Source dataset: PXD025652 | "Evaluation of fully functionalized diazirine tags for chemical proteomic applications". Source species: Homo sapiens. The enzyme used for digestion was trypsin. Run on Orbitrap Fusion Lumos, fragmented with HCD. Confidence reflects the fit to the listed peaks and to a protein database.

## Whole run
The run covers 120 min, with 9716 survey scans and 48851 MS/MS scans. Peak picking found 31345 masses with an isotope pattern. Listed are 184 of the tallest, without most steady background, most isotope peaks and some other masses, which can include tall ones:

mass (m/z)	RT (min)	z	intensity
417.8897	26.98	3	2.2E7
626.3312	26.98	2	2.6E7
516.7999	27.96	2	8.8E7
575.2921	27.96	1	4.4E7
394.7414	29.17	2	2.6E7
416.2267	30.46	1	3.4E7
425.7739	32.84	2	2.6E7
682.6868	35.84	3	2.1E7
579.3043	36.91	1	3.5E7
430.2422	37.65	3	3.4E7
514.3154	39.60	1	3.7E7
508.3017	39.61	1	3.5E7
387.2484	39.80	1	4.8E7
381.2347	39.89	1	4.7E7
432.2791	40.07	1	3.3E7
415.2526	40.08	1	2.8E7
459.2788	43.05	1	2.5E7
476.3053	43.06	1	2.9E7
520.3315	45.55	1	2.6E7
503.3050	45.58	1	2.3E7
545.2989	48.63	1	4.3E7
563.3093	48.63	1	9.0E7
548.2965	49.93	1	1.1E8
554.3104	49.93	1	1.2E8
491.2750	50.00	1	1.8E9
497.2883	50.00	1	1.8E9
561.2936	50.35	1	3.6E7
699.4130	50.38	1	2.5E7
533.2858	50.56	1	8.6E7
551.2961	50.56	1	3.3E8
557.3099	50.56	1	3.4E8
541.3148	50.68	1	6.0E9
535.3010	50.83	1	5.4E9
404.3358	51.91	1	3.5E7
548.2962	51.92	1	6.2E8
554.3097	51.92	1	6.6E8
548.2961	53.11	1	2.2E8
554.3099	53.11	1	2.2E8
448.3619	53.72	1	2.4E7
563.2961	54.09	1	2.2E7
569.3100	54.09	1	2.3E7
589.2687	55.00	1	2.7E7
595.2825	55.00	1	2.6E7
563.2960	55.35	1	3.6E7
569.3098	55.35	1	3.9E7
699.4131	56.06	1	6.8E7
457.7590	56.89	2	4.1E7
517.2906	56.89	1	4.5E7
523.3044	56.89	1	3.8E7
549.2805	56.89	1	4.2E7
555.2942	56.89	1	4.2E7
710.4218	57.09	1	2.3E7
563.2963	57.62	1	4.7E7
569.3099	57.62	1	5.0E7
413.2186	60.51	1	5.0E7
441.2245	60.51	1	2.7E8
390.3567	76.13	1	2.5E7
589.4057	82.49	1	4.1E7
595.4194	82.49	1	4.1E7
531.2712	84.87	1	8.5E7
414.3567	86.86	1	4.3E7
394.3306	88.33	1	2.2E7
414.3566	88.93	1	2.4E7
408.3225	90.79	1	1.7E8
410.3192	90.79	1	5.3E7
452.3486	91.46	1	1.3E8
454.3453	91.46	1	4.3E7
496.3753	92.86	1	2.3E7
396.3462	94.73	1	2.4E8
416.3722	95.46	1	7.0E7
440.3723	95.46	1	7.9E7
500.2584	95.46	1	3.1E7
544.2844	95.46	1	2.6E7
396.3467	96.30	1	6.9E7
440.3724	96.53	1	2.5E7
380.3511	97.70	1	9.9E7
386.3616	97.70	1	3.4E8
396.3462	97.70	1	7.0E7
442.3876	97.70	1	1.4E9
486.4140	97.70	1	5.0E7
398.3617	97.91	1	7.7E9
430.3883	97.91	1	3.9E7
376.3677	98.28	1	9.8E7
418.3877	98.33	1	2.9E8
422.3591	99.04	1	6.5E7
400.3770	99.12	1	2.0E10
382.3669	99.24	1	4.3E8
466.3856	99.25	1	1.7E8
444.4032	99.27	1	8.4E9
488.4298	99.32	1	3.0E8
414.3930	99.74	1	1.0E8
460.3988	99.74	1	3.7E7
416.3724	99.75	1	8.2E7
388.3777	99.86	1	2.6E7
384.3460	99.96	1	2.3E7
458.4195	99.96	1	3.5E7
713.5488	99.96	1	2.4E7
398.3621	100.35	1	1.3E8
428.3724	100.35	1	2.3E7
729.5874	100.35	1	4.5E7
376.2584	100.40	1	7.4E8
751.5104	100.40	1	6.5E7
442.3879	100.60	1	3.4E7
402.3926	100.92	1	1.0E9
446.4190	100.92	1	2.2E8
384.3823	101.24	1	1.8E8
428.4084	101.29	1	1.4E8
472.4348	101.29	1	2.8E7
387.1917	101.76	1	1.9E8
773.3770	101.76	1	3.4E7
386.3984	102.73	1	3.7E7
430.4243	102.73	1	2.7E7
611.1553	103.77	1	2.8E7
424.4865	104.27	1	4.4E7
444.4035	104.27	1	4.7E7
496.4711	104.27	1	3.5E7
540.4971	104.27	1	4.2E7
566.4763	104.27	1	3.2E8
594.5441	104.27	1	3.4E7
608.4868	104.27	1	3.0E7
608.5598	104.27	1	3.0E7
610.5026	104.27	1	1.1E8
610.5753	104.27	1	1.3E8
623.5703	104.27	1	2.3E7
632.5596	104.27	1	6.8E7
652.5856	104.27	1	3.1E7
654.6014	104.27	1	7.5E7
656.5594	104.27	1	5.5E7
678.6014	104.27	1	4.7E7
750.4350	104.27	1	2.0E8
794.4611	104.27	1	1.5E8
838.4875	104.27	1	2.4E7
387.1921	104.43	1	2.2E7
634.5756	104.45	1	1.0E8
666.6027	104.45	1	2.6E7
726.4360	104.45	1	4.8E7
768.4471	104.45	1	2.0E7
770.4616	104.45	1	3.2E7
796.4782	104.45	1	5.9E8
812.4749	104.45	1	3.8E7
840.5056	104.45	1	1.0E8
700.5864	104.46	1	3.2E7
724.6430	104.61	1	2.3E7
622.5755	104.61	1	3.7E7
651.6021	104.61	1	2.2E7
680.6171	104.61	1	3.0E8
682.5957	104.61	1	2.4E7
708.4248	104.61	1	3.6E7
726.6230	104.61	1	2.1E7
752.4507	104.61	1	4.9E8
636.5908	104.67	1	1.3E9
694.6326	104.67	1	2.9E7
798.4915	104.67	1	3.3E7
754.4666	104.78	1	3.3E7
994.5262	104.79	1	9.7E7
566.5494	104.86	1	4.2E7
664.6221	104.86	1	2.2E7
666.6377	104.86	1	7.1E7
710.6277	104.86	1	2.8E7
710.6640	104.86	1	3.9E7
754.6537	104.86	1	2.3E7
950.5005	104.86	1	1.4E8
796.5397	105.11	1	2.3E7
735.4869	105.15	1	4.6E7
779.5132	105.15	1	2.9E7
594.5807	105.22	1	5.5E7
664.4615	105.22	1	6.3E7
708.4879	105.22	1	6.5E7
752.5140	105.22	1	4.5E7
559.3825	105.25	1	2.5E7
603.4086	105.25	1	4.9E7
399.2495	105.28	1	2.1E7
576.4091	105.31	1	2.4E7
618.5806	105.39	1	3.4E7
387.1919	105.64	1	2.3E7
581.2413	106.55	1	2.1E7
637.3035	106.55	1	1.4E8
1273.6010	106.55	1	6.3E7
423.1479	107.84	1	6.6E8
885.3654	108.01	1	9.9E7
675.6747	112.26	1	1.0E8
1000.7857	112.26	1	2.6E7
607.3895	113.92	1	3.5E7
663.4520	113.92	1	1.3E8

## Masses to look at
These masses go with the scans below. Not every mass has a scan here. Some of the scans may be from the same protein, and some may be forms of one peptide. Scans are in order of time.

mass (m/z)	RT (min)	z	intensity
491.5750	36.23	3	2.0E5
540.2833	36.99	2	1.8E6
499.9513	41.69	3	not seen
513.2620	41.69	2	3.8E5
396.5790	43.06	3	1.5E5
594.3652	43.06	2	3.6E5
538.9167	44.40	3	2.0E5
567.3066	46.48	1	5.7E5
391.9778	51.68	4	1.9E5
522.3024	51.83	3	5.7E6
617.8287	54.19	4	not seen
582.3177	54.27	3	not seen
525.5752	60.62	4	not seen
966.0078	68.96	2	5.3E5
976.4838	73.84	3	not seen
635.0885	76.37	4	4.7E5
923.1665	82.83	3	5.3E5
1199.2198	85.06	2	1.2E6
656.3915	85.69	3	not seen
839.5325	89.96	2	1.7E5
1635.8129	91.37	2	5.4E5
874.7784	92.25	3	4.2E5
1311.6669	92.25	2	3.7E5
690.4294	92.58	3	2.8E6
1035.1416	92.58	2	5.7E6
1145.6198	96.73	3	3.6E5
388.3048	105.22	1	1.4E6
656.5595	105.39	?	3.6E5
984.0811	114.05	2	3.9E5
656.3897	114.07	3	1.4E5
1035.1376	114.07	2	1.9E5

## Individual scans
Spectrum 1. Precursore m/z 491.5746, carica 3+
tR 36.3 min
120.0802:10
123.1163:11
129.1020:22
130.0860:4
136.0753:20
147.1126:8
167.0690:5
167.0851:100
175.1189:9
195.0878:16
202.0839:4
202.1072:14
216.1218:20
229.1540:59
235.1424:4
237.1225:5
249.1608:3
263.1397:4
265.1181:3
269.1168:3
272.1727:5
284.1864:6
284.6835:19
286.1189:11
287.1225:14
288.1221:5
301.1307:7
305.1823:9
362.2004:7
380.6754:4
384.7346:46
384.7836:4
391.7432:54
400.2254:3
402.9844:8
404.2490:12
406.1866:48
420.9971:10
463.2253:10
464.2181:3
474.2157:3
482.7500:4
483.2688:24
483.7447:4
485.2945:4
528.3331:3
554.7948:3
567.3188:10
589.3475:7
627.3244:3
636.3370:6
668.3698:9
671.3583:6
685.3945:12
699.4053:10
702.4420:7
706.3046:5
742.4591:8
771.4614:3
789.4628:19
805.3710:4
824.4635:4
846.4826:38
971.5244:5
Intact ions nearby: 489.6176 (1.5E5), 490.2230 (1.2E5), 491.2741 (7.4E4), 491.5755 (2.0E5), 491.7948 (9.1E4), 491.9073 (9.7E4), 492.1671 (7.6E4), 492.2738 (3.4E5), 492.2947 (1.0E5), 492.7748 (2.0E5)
Peptide: SNYHFGVTYVGTK, 0.90
Protein: Mitochondrial import receptor subunit TOM40 homolog (TOMM40, O96008)
Fragment ions:
y1-H2O+ 129.1020
Imm-Y 136.0753
y4+ 404.2490
Imm-F 120.0802
y5+ 567.3188
y6+ 668.3698
y3+ 305.1823
y1+ 147.1126
y11++ 636.3370
y9+ 971.5244
b6+ 706.3046
y1-NH3+ 130.0860
b7+ 805.3710
b2+ 202.0839
y8+ 824.4635
y11-H2O++ 627.3244
y10++ 554.7948

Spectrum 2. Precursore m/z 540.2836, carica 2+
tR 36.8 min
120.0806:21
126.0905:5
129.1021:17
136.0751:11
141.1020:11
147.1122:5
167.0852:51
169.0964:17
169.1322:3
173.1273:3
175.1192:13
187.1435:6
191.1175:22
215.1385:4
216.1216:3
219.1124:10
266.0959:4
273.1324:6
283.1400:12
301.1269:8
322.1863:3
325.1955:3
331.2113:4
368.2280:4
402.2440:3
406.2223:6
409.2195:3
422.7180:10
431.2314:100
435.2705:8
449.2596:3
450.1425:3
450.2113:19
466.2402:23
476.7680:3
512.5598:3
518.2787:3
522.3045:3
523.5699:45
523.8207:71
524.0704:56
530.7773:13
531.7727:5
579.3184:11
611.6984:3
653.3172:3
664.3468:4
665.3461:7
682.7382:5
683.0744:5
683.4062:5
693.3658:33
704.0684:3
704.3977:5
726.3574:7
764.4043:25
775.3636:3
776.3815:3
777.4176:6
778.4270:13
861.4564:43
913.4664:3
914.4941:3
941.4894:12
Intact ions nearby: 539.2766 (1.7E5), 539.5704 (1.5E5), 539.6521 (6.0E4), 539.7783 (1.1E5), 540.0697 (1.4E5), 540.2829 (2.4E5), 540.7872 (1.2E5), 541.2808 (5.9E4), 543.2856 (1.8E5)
Peptide: FAPANLGYAR, 0.99
Protein: Transmembrane 7 superfamily member 3 (TM7SF3, Q9NS93)
Fragment ions:
y8++ 431.2314
y8+ 861.4564
y6+ 693.3658
y7+ 764.4043
y4+ 466.2402
a2+ 191.1175
Imm-F 120.0806
y1+ 175.1192
int PAN 283.1400
Imm-Y 136.0751
y5+ 579.3184
b2+ 219.1124
y8-NH3++ 422.7180
prec-NH3++ 531.7727
y3+ 409.2195

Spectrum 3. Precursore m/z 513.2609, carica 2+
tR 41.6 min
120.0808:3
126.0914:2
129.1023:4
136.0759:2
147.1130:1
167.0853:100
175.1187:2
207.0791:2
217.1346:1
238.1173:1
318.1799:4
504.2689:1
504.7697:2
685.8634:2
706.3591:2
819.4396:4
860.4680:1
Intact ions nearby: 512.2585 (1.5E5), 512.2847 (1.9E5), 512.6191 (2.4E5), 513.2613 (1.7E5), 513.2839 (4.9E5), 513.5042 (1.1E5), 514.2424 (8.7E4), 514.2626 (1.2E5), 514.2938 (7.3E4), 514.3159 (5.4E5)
Peptide: M(+15.99)KLPGYLMG, 0.90
Protein: Oligosaccharyltransferase complex subunit OSTC (OSTC, Q9NRP0)
Fragment ions:
b7+ 819.4396
b6+ 706.3591
Imm-Y 136.0759
y2+ 207.0791

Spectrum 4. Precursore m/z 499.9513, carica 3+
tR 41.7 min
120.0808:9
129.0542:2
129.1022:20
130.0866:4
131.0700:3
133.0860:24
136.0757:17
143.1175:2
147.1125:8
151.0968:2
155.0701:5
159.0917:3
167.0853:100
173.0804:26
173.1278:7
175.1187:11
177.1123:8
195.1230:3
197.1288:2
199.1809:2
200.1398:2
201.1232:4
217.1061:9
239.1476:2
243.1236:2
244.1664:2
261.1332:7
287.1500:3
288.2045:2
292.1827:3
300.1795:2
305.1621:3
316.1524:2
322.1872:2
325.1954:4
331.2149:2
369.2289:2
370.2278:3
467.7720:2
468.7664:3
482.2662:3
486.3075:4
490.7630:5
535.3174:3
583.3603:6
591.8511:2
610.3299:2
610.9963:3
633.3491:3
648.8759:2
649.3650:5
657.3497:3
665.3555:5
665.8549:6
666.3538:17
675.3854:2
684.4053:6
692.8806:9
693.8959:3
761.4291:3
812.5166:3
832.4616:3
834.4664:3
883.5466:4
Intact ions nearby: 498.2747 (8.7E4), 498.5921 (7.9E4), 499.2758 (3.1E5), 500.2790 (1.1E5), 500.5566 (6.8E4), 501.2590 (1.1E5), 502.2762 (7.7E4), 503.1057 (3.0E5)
Peptide: LSDIWAKTPPITR, 0.99
Protein: 7-dehydrocholesterol reductase (DHCR7, Q9UBM7)
Fragment ions:
y1+ 175.1187
y12++ 692.8806
a2+ 173.1278
y5+ 583.3603
y6+ 684.4053
y11++ 649.3650
b2+ 201.1232
y4+ 486.3075
y8+ 883.5466
Imm-W 159.0917
y5++ 292.1827
y9++ 535.3174
b3+ 316.1524
y10++ 591.8511

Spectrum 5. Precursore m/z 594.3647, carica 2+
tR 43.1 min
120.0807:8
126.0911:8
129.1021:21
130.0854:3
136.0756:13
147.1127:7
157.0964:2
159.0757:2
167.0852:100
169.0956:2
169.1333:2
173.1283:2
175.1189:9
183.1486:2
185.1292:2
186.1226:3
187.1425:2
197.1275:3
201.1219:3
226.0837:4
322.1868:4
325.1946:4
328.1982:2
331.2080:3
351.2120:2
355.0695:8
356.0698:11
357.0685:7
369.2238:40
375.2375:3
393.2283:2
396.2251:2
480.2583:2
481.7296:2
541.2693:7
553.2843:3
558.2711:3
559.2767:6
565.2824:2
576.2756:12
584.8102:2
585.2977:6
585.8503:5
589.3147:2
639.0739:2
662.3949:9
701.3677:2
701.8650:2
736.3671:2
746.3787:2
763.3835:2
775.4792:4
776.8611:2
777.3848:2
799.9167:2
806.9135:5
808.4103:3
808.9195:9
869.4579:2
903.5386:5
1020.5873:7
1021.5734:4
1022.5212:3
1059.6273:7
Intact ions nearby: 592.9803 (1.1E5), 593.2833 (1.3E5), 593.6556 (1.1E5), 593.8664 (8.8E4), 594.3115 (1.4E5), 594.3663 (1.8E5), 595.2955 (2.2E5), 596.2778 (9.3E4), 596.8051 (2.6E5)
Peptide: KGVQLGLVAFR, 0.90
Protein: Mitochondrial chaperone BCS1 (BCS1L, Q9Y276)
Fragment ions:
y1+ 175.1189
y6+ 662.3949
Imm-F 120.0807
y10+ 1059.6273
y8+ 903.5386
prec-NH3++ 585.8503
y7+ 775.4792
y2+ 322.1868
b2+ 186.1226
b4-NH3+ 396.2251
b2-NH3+ 169.0956
y3+ 393.2283

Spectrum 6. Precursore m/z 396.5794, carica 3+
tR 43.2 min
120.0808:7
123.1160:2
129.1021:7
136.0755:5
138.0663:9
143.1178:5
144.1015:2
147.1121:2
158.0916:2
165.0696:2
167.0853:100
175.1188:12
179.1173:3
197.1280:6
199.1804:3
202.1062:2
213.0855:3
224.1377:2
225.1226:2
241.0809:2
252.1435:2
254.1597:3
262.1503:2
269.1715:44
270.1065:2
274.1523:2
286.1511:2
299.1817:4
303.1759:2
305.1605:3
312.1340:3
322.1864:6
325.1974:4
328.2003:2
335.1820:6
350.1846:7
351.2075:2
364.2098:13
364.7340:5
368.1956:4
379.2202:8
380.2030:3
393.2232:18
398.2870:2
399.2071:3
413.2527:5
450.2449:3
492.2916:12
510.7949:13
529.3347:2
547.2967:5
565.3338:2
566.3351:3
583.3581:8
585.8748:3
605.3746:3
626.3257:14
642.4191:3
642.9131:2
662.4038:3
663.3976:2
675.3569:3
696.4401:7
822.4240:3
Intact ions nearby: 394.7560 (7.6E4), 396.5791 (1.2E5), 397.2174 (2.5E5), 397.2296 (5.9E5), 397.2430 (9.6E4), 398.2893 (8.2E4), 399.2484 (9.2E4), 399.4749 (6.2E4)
Same neutral mass as scan 5, at another charge and at about the same time. Shared peaks include that scan's y1+, y2+, y3+ and y6+.
Peptide: KGVQLGLVAFR, 0.99
Protein: Mitochondrial chaperone BCS1 (BCS1L, Q9Y276)
Fragment ions:
y3+ 393.2232
y4+ 492.2916
y1+ 175.1188
b6+ 583.3581
Imm-F 120.0808
b7+ 696.4401
y2+ 322.1864
b4+ 413.2527
y5+ 605.3746
b6-NH3+ 566.3351
y6+ 662.4038
y2-NH3+ 305.1605
y1-NH3+ 158.0916

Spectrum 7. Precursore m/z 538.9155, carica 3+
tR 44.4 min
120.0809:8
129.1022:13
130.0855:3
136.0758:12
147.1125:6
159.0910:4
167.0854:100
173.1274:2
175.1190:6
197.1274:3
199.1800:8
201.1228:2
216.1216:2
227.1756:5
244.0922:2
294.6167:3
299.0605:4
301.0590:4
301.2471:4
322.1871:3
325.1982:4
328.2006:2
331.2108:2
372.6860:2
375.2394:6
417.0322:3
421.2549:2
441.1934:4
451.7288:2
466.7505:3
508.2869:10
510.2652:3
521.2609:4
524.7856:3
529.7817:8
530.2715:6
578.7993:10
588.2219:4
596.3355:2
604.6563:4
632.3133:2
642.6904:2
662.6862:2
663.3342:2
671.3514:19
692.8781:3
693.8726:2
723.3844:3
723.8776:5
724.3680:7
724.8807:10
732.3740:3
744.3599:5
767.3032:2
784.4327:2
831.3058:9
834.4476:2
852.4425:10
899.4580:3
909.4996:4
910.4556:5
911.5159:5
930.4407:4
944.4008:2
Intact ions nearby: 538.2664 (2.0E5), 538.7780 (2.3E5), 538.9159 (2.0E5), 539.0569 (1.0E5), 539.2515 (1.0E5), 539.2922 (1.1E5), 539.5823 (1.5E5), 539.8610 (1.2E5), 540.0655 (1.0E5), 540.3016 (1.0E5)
Peptide: HM(+15.99)GVM(+15.99)AGDIYSVFR, 0.99
Protein: Perilipin-2 (PLIN2, Q99541)
Fragment ions:
y5+ 671.3514
Imm-Y 136.0758
y4+ 508.2869
b8+ 831.3058
Imm-F 120.0809
y1+ 175.1190
b5+ 588.2219
b4+ 441.1934
b5++ 294.6167
y2+ 322.1871
y7+ 899.4580
y3+ 421.2549
int AGD 244.0922
y6+ 784.4327
b9+ 944.4008

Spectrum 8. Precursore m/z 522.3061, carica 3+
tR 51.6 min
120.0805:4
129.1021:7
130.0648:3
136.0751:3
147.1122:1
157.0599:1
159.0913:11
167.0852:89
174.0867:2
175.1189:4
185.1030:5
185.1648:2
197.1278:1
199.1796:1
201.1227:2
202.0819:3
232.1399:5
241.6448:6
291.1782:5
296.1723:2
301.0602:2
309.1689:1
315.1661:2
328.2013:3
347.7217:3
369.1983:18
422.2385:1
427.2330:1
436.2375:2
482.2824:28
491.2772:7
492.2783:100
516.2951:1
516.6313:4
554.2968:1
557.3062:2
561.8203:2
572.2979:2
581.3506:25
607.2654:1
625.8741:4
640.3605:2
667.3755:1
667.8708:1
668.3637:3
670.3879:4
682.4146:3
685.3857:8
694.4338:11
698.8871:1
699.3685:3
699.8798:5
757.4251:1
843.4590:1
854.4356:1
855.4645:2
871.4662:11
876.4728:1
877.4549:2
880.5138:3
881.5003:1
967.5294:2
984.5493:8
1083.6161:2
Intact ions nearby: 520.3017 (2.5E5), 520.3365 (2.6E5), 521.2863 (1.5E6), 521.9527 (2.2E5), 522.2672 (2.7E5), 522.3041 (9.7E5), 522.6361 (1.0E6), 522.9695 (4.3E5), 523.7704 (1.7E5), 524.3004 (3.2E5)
Peptide: NSLKELWLVIHGR, 0.90
Protein: Cytochrome b5 type B (CYB5B, O43169)
Fragment ions:
y4+ 482.2824
y5+ 581.3506
y3+ 369.1983
b7+ 871.4662
y6+ 694.4338
Imm-W 159.0913
b6+ 685.3857
b8+ 984.5493
y4++ 241.6448
y3++ 185.1030
y2+ 232.1399
y5++ 291.1782
y10++ 625.8741
prec-NH3+++ 516.6313
y1+ 175.1189
y6++ 347.7217
y7+ 880.5138
b2+ 202.0819
b6-NH3+ 668.3637
y11++ 682.4146
int SL 201.1227
a2+ 174.0867
b3+ 315.1661
b9+ 1083.6161
b7++ 436.2375
y9++ 561.8203
b5+ 572.2979
int KELW 557.3062
b8-NH3+ 967.5294
prec-H2O+++ 516.2951
b5-H2O+ 554.2968
b7-NH3+ 854.4356
b7-H2O++ 427.2330

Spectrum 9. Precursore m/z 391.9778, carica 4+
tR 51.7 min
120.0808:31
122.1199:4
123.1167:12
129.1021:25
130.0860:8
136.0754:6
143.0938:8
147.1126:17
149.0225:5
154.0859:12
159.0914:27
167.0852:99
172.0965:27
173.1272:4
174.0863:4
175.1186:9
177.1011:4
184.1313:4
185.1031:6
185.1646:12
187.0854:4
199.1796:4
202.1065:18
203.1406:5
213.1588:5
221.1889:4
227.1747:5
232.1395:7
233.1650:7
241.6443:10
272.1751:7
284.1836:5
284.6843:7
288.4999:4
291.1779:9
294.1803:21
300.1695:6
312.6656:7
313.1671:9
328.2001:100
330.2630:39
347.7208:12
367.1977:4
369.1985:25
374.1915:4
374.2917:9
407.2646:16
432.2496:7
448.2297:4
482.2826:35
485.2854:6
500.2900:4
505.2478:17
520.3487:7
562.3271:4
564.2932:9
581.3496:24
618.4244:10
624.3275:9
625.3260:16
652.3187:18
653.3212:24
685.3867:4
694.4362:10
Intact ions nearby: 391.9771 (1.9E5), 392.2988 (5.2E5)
Same neutral mass as scan 8, in a different charge state and at about the same time. The peaks in common include that scan's y3+, y3++, y4+, y4++, y5+, y5++, y6+ and y6++.
Peptide: NSLKELWLVIHGR, 0.99
Protein: Cytochrome b5 type B (CYB5B, O43169)
Fragment ions:
y4+ 482.2826
Imm-W 159.0914
y3+ 369.1985
y5+ 581.3496
y6++ 347.7208
y4++ 241.6443
y6+ 694.4362
y5++ 291.1779
y1+ 175.1186
y2+ 232.1395
y7-NH3++ 432.2496
y3++ 185.1031
a2+ 174.0863
b6+ 685.3867

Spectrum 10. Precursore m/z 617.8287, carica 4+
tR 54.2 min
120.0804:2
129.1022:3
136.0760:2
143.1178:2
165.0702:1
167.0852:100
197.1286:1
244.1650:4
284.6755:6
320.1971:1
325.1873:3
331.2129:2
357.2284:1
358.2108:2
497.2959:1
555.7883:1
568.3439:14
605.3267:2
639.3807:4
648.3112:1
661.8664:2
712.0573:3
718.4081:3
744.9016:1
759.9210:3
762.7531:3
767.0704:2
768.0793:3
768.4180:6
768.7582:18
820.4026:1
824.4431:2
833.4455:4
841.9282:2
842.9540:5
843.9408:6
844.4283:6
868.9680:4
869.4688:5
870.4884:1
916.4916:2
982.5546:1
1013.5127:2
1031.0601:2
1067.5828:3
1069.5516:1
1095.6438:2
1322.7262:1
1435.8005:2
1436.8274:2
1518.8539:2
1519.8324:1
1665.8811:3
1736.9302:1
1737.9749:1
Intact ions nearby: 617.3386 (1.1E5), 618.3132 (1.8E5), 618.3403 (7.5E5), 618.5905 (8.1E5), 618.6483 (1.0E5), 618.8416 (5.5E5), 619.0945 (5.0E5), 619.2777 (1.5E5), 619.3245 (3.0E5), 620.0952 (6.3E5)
Peptide: NELRVAPEEHPTLLTEAPLNPK, 0.90
Protein: Actin, alpha cardiac muscle 1 (ACTC1, P68032) (or a close relative)
Fragment ions:
y5+ 568.3439
y7+ 768.4180
y5++ 284.6755
y8+ 869.4688
y6+ 639.3807
y2+ 244.1650
y1-H2O+ 129.1022
y10+ 1095.6438
y3+ 358.2108
y6++ 320.1971
y9+ 982.5546

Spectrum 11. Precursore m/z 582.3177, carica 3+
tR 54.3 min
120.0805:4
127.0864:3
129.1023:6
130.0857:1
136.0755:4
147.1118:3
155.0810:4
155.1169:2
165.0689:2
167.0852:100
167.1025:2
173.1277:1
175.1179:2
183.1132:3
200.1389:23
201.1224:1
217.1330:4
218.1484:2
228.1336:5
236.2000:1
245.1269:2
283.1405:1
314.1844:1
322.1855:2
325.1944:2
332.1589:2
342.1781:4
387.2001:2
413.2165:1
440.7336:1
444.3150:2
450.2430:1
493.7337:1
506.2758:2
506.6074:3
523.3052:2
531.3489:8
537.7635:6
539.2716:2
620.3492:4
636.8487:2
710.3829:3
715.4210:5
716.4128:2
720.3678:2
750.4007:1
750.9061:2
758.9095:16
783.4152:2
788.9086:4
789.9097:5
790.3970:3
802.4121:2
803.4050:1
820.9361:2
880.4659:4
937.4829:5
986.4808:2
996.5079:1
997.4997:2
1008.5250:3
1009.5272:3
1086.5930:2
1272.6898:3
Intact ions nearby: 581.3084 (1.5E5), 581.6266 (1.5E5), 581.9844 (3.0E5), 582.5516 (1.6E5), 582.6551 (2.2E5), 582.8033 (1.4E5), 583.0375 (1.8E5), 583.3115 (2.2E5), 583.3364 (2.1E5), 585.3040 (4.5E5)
Peptide: GIGWLALRSPQMESAK via the M+1 peak, 0.45; else anything else, 0.55
Protein: Nebulin-related-anchoring protein (NRAP, Q86VF7), if the peptide is right
Fragment ions:
a3+ 200.1389
y13++ 758.9095
y1-H2O+ 129.1023
b3+ 228.1336
b15-H2O++ 790.3970
y1+ 147.1118
y2+ 218.1484
b13++ 720.3678
y13-NH3++ M+1 750.9061
y5++ 283.1405
y1-NH3+ 130.0857
y13-NH3++ 750.4007
y2-NH3+ 201.1224

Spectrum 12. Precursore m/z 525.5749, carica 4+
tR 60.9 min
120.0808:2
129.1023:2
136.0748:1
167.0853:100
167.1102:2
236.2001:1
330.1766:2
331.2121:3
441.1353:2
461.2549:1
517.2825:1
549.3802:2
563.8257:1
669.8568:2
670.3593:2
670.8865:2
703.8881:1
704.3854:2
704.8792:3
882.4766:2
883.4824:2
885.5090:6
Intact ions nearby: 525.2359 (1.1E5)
Peptide: KLPPLPLTLALGAFLNHRK, 0.60; else anything else, 0.40
Protein: Mitochondrial import receptor subunit TOM40 homolog (TOMM40, O96008), if the peptide is right
Fragment ions:
y7+ 885.5090
Imm-F 120.0808
y1-H2O+ 129.1023
y12++ 670.8865
b5+ 549.3802
y10++ 563.8257

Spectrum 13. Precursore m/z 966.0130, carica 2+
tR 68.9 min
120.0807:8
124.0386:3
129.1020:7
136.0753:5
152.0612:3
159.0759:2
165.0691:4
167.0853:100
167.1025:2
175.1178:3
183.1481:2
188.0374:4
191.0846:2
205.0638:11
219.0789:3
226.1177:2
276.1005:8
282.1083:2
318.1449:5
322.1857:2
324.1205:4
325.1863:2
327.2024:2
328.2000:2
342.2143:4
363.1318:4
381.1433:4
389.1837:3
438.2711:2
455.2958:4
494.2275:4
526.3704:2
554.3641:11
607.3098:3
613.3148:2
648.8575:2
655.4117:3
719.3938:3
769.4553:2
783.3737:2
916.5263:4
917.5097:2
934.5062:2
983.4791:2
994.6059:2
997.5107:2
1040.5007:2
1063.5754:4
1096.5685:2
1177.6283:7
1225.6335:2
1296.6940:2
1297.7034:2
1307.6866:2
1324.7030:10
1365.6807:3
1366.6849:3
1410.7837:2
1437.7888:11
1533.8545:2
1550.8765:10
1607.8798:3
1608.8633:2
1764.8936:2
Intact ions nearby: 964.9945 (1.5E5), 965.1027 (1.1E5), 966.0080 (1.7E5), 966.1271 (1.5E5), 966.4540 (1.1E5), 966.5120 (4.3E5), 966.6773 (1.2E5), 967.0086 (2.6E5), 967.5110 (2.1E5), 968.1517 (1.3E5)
Peptide: KNVLVTGGFFGGFLLGM(+15.99)AS, 0.90
Protein: FUN14 domain-containing protein 2 (FUNDC2, Q9BWH2)
Fragment ions:
b5+ 554.3641
b14+ 1437.7888
b15+ 1550.8765
b13+ 1324.7030
Imm-F 120.0807
int GM(+15.99)A 276.1005
b12+ 1177.6283
int LGM(+15.99) 318.1449
y3+ 324.1205
b9+ 916.5263
y4+ 381.1433
b3+ 342.2143
b4+ 455.2958
b10+ 1063.5754
y5+ 494.2275
y4-H2O+ 363.1318
y6+ 607.3098
int LGM(+15.99)A 389.1837
b16+ 1607.8798
b14++ 719.3938
b6+ 655.4117
a5+ 526.3704
b2-NH3+ 226.1177
int NVL 327.2024
b3-NH3+ 325.1863
y2-H2O+ 159.0759
b8+ 769.4553
b13-NH3+ 1307.6866
b15-NH3+ 1533.8545
b4-NH3+ 438.2711

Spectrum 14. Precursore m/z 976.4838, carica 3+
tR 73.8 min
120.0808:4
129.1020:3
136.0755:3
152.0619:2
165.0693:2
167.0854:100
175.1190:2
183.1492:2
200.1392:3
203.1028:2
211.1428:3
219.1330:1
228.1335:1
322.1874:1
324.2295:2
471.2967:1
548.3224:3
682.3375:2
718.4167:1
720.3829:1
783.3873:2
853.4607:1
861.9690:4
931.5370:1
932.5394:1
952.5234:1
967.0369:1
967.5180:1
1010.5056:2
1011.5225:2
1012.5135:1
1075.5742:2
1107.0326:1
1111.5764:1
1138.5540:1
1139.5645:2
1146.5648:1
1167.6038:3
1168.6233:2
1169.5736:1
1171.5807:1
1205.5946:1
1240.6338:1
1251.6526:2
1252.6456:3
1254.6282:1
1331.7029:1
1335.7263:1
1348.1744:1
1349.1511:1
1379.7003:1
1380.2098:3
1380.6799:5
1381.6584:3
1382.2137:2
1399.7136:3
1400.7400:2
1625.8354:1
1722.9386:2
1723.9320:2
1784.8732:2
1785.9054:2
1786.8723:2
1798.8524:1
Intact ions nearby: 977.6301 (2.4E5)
Peptide: KAQHLATDVGYKTAEHHFTALPTDM(+15.99)K via the M+1 peak, 0.40; else KAQ(+0.98)HLATDVGYKTAEHHFTALPTDM(+15.99)K, 0.05; else anything else, 0.55
A deamidated peptide is hard to tell from a heavier isotope of the unmodified one.
Protein: Nebulin-related-anchoring protein (NRAP, Q86VF7), if the peptide is right
Fragment ions, assuming the first:
Imm-F 120.0808
b2+ 200.1392
b25-H2O++ 1381.6584
Imm-Y 136.0755
y1-H2O+ 129.1020
y20++ 1139.5645

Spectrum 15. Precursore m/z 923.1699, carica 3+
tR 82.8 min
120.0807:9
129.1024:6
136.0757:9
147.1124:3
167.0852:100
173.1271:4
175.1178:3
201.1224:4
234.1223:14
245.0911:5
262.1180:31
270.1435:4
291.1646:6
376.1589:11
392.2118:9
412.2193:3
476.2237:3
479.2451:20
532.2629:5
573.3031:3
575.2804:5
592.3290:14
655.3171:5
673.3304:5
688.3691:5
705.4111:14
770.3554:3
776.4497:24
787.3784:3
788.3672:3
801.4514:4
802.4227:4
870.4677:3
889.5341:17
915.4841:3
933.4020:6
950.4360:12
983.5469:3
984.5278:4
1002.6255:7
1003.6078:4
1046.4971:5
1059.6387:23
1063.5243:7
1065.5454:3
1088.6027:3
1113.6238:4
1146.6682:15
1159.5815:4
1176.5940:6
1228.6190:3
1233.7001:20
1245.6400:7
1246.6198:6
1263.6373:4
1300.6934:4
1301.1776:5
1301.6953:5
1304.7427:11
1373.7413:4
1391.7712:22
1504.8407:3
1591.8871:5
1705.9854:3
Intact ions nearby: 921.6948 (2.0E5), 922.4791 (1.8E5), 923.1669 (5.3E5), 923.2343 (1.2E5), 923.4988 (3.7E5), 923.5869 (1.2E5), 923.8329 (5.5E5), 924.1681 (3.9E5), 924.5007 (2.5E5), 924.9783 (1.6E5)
Peptide: NFNPTVNYILSISASSGLIALLSTGSK, 0.99
Protein: Translocon-associated protein subunit gamma (SSR3, Q9UNL2)
Fragment ions:
b2+ 262.1180
y8+ 776.4497
y11+ 1059.6387
y15+ 1391.7712
y5+ 479.2451
y13+ 1233.7001
y9+ 889.5341
y12+ 1146.6682
y7+ 705.4111
a2+ 234.1223
y6+ 592.3290
b8+ 950.4360
b3+ 376.1589
y14+ 1304.7427
Imm-F 120.0807
Imm-Y 136.0757
y4+ 392.2118
y10+ 1002.6255
b9+ 1063.5243
b11-H2O+ 1245.6400
y3+ 291.1646
b11-NH3+ 1246.6198
y1-H2O+ 129.1024
b8-NH3+ 933.4020
b10+ 1176.5940
b9-NH3+ 1046.4971
b2-NH3+ 245.0911
y17+ 1591.8871
b6+ 673.3304
int PTVNYI 688.3691
b6-H2O+ 655.3171
int PTVNY 575.2804
int TV-CO 173.1271
b10-NH3+ 1159.5815
b11+ 1263.6373
int TV 201.1224
y1+ 147.1124
y16+ 1504.8407
b7+ 787.3784
y22-H2O++ 1088.6027
b7-NH3+ 770.3554
int NPTV 412.2193

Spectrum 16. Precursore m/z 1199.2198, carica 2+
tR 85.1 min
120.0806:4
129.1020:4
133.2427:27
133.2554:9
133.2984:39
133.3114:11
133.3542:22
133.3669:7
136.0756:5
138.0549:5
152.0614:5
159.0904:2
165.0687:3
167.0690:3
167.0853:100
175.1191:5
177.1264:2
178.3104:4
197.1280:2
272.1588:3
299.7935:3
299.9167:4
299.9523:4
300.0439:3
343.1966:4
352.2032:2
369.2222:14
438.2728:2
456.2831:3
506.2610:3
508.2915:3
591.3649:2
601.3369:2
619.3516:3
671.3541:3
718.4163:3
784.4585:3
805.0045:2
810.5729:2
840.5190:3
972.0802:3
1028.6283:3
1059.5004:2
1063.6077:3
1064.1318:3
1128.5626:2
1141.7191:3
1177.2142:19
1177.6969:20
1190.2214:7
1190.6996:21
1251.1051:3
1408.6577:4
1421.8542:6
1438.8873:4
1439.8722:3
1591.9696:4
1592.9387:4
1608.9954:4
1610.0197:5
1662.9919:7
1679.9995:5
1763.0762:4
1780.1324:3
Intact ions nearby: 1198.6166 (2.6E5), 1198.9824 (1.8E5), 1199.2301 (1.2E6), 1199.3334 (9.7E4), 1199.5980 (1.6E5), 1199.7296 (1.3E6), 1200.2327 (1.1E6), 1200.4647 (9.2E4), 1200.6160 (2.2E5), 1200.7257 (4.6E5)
Peptide: TGLALYVAGLNALLLLLYRPPR, 0.90
Protein: Protein-S-isoprenylcysteine O-methyltransferase (ICMT, O60725)
Fragment ions:
prec-NH3++ 1190.6996
y3+ 369.2222
y15-NH3+ 1662.9919
prec-H2O++ 1190.2214
y12-NH3+ 1421.8542
Imm-Y 136.0756
y15+ 1679.9995
y1+ 175.1191
y14-NH3+ 1591.9696
b4+ 343.1966
y12+ 1438.8873
y14+ 1608.9954
y6-NH3+ 784.4585
b3+ 272.1588
y15++ 840.5190
b5+ 456.2831
b6+ 619.3516
b7+ 718.4163
y4-NH3+ 508.2915
y5-NH3+ 671.3541
b6-H2O+ 601.3369
b5-H2O+ 438.2728
y14++ 805.0045
y3-NH3+ 352.2032

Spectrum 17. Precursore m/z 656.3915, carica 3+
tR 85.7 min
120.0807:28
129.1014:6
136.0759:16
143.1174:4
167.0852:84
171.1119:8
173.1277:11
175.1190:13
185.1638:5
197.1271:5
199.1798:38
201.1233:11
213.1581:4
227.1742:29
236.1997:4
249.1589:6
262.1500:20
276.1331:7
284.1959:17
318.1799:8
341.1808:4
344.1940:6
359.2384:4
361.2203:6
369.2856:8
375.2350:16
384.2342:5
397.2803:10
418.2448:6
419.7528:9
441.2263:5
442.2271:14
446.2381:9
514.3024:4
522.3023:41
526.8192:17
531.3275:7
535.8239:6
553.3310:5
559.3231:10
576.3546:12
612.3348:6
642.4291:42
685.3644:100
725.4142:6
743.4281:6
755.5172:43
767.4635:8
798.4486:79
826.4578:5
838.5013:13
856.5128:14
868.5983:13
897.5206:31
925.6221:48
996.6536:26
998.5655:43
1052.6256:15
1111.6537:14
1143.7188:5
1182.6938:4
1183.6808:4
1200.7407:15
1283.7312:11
Peptide: ILGITSVTAITVLYFLSR, 0.99
Protein: Heme A synthase COX15 (COX15, Q7KZN9)
Fragment ions:
y5+ 685.3644
y6+ 798.4486
y8+ 998.5655
y4+ 522.3023
a2+ 199.1798
y7+ 897.5206
b2+ 227.1742
Imm-F 120.0807
y2+ 262.1500
b3+ 284.1959
y3+ 375.2350
Imm-Y 136.0759
b11-H2O+ 1052.6256
y9+ 1111.6537
b9+ 856.5128
y1+ 175.1190
b9-H2O+ 838.5013
int VT-CO 173.1277
y11+ 1283.7312
int VT 201.1233
b4+ 397.2803
b8-H2O+ 767.4635
int LG 171.1119
a4+ 369.2856
int VL-CO 185.1638
y10+ 1182.6938
int VL 213.1581
int LG-CO 143.1174

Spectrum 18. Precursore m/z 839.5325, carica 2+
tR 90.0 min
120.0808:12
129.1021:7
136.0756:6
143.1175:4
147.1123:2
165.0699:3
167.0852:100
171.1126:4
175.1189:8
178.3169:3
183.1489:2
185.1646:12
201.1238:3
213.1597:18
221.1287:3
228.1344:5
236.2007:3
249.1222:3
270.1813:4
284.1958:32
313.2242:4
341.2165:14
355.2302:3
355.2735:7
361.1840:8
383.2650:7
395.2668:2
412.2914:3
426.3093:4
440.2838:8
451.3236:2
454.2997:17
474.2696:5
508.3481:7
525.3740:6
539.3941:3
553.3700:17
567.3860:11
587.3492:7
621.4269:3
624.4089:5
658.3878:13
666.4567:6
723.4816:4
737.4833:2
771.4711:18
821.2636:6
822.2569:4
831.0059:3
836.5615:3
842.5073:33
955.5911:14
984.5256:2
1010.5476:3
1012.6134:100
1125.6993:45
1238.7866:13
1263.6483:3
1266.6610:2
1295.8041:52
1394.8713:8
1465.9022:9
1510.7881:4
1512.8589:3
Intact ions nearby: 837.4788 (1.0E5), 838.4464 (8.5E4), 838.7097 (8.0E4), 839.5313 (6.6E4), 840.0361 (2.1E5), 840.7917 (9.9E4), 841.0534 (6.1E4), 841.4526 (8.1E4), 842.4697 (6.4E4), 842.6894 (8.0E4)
Peptide: LVAVGLLGIALALLGER, 0.99
Protein: Serum paraoxonase/arylesterase 2 (PON2, Q15165)
Fragment ions:
y10+ 1012.6134
y13+ 1295.8041
y11+ 1125.6993
y8+ 842.5073
b3+ 284.1958
b2+ 213.1597
y7+ 771.4711
b6+ 553.3700
y9+ 955.5911
int AVGL 341.2165
y12+ 1238.7866
y6+ 658.3878
a2+ 185.1646
y15+ 1465.9022
y14+ 1394.8713
y1+ 175.1189
b5+ 440.2838
y3+ 361.1840
y5+ 587.3492
b4+ 383.2650
a6+ 525.3740
b7+ 666.4567
int AVG 228.1344
y4+ 474.2696
int VAV 270.1813
int VA 171.1126
b8+ 723.4816
int VA-CO 143.1175
a5+ 412.2914
b9+ 836.5615

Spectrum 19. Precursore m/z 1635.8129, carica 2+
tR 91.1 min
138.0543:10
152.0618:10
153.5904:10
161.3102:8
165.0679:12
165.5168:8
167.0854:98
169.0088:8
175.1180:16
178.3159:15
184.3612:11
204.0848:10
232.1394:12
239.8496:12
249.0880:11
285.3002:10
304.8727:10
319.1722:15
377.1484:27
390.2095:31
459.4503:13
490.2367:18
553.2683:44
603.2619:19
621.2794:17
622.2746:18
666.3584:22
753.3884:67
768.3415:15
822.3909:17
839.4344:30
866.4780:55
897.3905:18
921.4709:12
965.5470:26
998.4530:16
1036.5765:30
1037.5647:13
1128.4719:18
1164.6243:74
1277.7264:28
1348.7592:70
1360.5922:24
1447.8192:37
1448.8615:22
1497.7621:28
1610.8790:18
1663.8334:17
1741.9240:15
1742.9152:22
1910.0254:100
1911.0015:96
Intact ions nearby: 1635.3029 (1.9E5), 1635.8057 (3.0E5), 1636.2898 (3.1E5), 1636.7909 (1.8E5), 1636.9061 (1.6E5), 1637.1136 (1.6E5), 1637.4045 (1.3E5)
Peptide: M(+15.99)TQIMFETFNVPAMYVAIQAVLSLYASGR via the M+3 peak, 0.40; else M(+15.99)TQIMFETFN(+0.98)VPAMYVAIQAVLSLYASGR via the M+2 peak, 0.10; else anything else, 0.50
A deamidated peptide is hard to tell from a heavier isotope of the unmodified one.
Protein: Actin, alpha cardiac muscle 1 (ACTC1, P68032) (or a close relative), if the peptide is right
Fragment ions, assuming the first:
y18+ 1910.0254
y11+ 1164.6243
y13+ 1348.7592
y7+ 753.3884
y8+ 866.4780
y5+ 553.2683
y14+ 1447.8192
y4+ 390.2095
y10+ 1036.5765
y12+ 1277.7264
b3+ 377.1484
y9+ 965.5470
y6+ 666.3584
y16+ M+1 1742.9152
b5-H2O+ 603.2619
b4+ 490.2367
b9-NH3+ 1128.4719
y15+ 1610.8790
b7+ 897.3905
b5+ 621.2794
y1+ 175.1180
y3+ 319.1722
y16+ 1741.9240
b6+ 768.3415
y2+ 232.1394
b2+ 249.0880

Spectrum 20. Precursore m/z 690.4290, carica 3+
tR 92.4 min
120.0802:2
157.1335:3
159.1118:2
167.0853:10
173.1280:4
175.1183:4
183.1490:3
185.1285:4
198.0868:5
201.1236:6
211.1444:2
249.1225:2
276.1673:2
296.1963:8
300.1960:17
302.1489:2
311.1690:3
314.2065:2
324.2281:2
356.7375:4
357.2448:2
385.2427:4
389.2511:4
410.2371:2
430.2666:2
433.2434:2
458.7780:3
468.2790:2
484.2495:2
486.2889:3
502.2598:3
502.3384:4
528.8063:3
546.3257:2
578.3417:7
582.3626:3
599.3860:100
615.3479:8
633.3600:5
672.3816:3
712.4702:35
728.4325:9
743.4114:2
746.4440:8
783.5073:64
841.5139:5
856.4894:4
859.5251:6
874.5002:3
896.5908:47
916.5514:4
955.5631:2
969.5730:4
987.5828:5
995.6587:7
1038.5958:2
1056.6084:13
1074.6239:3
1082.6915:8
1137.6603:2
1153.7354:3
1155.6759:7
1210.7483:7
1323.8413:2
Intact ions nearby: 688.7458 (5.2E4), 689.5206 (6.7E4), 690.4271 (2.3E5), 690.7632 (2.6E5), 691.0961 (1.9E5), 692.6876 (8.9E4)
Peptide: LSLATFLLGASVLALPLLTR, 0.99
Protein: Protein-S-isoprenylcysteine O-methyltransferase (ICMT, O60725)
Fragment ions:
y5+ 599.3860
y7+ 783.5073
y8+ 896.5908
y6+ 712.4702
y5++ 300.1960
b11-H2O+ 1056.6084
b7-H2O+ 728.4325
b6-H2O+ 615.3479
b7+ 746.4440
b3-H2O+ 296.1963
y10+ 1082.6915
y9+ 995.6587
b12-H2O+ 1155.6759
y12+ 1210.7483
b2+ 201.1236
b8+ 859.5251
b8-H2O+ 841.5139
b6+ 633.3600
b10+ 987.5828
y1+ 175.1183
y4+ 502.3384
int LA 185.1285
b10-H2O+ 969.5730
y3+ 389.2511
y6++ 356.7375
b4+ 385.2427
b9+ 916.5514
a2+ 173.1280
b11+ 1074.6239
y11+ 1153.7354
y5-NH3+ 582.3626
int LP-CO 183.1490
int LA-CO 157.1335
b5+ 486.2889
b5-H2O+ 468.2790
y13+ 1323.8413
int LP 211.1444
int LATF 433.2434
y2+ 276.1673
int TF 249.1225
int LPL 324.2281
Imm-F 120.0802
b3+ 314.2065

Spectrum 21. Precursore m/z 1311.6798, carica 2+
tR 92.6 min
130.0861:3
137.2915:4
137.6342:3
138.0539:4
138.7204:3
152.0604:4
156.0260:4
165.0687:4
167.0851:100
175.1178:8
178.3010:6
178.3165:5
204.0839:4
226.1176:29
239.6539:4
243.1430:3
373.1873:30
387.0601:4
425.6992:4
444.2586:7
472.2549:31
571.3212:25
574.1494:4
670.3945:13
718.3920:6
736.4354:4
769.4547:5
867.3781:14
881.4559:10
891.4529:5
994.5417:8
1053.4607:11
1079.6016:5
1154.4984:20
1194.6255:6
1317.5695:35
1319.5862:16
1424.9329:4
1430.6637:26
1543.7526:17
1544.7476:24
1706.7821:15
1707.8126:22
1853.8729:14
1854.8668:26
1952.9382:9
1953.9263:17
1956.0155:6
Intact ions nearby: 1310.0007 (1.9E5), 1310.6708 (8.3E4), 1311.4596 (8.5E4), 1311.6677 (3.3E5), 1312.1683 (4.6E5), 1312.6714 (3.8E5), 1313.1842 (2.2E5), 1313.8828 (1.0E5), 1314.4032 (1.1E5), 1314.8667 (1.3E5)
Peptide: VVPQFVVFYLIYTWGTEEFER, 0.90
Protein: Cytochrome b-c1 complex subunit 8 (UQCRQ, O14949)
Fragment ions:
y10+ 1317.5695
int VPQF 472.2549
int PQF 373.1873
y14+ M+1 1854.8668
y11+ 1430.6637
b5+ 571.3212
y12+ M+1 1544.7476
y9+ 1154.4984
y15+ M+1 1953.9263
y12+ 1543.7526
y13+ 1706.7821
y14+ 1853.8729
y7+ 867.3781
b6+ 670.3945
y8+ 1053.4607
y15+ 1952.9382
y1+ 175.1178
int PQFVVF 718.3920
b7+ 769.4547
b9+ 1079.6016

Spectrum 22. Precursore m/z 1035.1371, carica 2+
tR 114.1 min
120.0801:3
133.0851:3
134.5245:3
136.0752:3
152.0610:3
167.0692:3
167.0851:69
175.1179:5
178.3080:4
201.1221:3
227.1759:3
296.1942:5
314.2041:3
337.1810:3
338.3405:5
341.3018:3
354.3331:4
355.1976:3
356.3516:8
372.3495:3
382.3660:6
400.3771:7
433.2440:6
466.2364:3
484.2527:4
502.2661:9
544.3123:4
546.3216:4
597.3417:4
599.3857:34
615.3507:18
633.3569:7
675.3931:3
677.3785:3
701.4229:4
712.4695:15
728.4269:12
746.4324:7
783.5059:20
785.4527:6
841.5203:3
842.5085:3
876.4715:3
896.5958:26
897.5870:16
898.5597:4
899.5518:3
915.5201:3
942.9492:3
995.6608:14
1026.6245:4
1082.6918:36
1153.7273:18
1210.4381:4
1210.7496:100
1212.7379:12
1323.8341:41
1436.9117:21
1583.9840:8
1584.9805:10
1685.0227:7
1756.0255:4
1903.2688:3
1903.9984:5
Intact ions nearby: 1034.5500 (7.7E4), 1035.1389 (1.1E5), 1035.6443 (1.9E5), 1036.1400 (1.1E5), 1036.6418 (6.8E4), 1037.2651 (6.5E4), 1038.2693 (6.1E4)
Same neutral mass as scan 20, at another charge, but 22 min later. Shared peaks include scan 20's y6+, y7+, y8+, y9+, y10+, y11+, y12+ and y13+.
Peptide: LSLATFLLGASVLALPLLTR, 0.99
Protein: Protein-S-isoprenylcysteine O-methyltransferase (ICMT, O60725)
Fragment ions:
y12+ 1210.7496
y13+ 1323.8341
y10+ 1082.6918
y5+ 599.3857
y8+ 896.5958
y14+ 1436.9117
y7+ 783.5059
y11+ 1153.7273
b6-H2O+ 615.3507
y6+ 712.4695
y9+ 995.6608
b7-H2O+ 728.4269
y15+ M+1 1584.9805
y15+ 1583.9840
b7+ 746.4324
y16+ 1685.0227
b6+ 633.3569
int LATF 433.2440
y1+ 175.1179
b3-H2O+ 296.1942
prec-NH3++ 1026.6245
b8-H2O+ 841.5203
Imm-F 120.0801
b3+ 314.2041
b2+ 201.1221
int LL 227.1759

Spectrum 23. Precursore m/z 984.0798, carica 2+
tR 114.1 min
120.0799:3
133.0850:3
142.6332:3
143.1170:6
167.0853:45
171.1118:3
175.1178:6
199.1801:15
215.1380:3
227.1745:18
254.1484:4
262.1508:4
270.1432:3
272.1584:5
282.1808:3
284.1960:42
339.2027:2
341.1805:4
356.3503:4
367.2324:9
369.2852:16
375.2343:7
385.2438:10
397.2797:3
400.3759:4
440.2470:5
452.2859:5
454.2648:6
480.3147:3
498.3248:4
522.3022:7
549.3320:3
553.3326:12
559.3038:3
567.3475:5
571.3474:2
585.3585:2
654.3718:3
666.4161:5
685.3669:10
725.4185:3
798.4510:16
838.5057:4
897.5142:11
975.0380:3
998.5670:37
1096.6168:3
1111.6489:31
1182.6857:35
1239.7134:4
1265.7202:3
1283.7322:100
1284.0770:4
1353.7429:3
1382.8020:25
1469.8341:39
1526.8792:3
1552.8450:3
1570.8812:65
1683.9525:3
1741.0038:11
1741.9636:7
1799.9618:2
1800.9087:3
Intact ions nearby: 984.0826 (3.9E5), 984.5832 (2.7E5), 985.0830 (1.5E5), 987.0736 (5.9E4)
The same neutral mass as scan 17, in a different charge state, but 28 min later. The peaks in common include that scan's y4+, y5+, y6+, y7+, y8+, y9+, y10+ and y11+.
Peptide: ILGITSVTAITVLYFLSR, 0.99
Protein: Heme A synthase COX15 (COX15, Q7KZN9)
Fragment ions:
y11+ 1283.7322
y14+ 1570.8812
b3+ 284.1960
y13+ 1469.8341
y8+ 998.5670
y10+ 1182.6857
y9+ 1111.6489
y12+ 1382.8020
b2+ 227.1745
y6+ 798.4510
a4+ 369.2852
a2+ 199.1801
y7+ 897.5142
y5+ 685.3669
int LGIT 385.2438
y4+ 522.3022
y3+ 375.2343
y1+ 175.1178
int LG-CO 143.1170
b7-H2O+ 666.4161
b6-H2O+ 567.3475
int GIT 272.1584
int GIT-H2O 254.1484
b5+ 498.3248
y2+ 262.1508
b9-H2O+ 838.5057
y15+ 1683.9525
int IT 215.1380
b5-H2O+ 480.3147
y11-H2O+ 1265.7202
b4+ 397.2797
Imm-F 120.0799
int LG 171.1118
b6+ 585.3585

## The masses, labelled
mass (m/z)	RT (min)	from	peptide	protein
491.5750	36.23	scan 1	SNYHFGVTYVGTK	TOMM40
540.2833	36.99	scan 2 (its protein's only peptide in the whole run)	FAPANLGYAR	TM7SF3 (rests on one peptide)
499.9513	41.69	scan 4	LSDIWAKTPPITR	DHCR7
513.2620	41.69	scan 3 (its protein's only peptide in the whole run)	M(+15.99)KLPGYLMG	OSTC (rests on one peptide)
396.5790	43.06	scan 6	KGVQLGLVAFR	BCS1L
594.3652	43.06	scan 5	KGVQLGLVAFR	BCS1L
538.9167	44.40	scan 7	HM(+15.99)GVM(+15.99)AGDIYSVFR	PLIN2
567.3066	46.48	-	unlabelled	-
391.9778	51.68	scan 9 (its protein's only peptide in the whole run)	NSLKELWLVIHGR	CYB5B (rests on one peptide)
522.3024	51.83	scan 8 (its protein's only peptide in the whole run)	NSLKELWLVIHGR	CYB5B (rests on one peptide)
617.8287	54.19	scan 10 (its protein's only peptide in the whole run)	NELRVAPEEHPTLLTEAPLNPK	ACTC1 (or a close relative) (rests on one peptide)
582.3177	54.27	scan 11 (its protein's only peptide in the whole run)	GIGWLALRSPQMESAK via the M+1 peak (only a guess)	NRAP, if the peptide is right (rests on one peptide)
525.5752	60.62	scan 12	KLPPLPLTLALGAFLNHRK (uncertain)	TOMM40, if the peptide is right
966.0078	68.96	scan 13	KNVLVTGGFFGGFLLGM(+15.99)AS	FUNDC2
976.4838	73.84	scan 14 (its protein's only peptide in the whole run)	KAQHLATDVGYKTAEHHFTALPTDM(+15.99)K via the M+1 peak (only a guess)	NRAP, if the peptide is right (rests on one peptide)
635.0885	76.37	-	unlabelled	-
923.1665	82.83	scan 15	NFNPTVNYILSISASSGLIALLSTGSK	SSR3
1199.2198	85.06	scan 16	TGLALYVAGLNALLLLLYRPPR	ICMT
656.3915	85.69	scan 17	ILGITSVTAITVLYFLSR	COX15
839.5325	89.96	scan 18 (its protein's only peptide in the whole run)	LVAVGLLGIALALLGER	PON2 (rests on one peptide)
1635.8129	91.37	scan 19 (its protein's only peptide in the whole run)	M(+15.99)TQIMFETFNVPAMYVAIQAVLSLYASGR via the M+3 peak (only a guess)	ACTC1 (or a close relative), if the peptide is right (rests on one peptide)
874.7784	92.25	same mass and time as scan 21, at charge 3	VVPQFVVFYLIYTWGTEEFER	UQCRQ
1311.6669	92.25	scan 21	VVPQFVVFYLIYTWGTEEFER	UQCRQ
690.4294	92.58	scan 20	LSLATFLLGASVLALPLLTR	ICMT
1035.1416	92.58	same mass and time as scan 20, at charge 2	LSLATFLLGASVLALPLLTR	ICMT
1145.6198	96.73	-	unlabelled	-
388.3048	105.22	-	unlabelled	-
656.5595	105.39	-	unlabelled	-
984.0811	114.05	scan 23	ILGITSVTAITVLYFLSR	COX15
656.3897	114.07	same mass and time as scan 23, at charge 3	ILGITSVTAITVLYFLSR	COX15
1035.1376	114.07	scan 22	LSLATFLLGASVLALPLLTR	ICMT

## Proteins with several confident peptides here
- Scans 16, 20 and 22: 2 peptides of Protein-S-isoprenylcysteine O-methyltransferase (ICMT, O60725). These scans cover residues 16-35 and 42-63 of its 284 residues.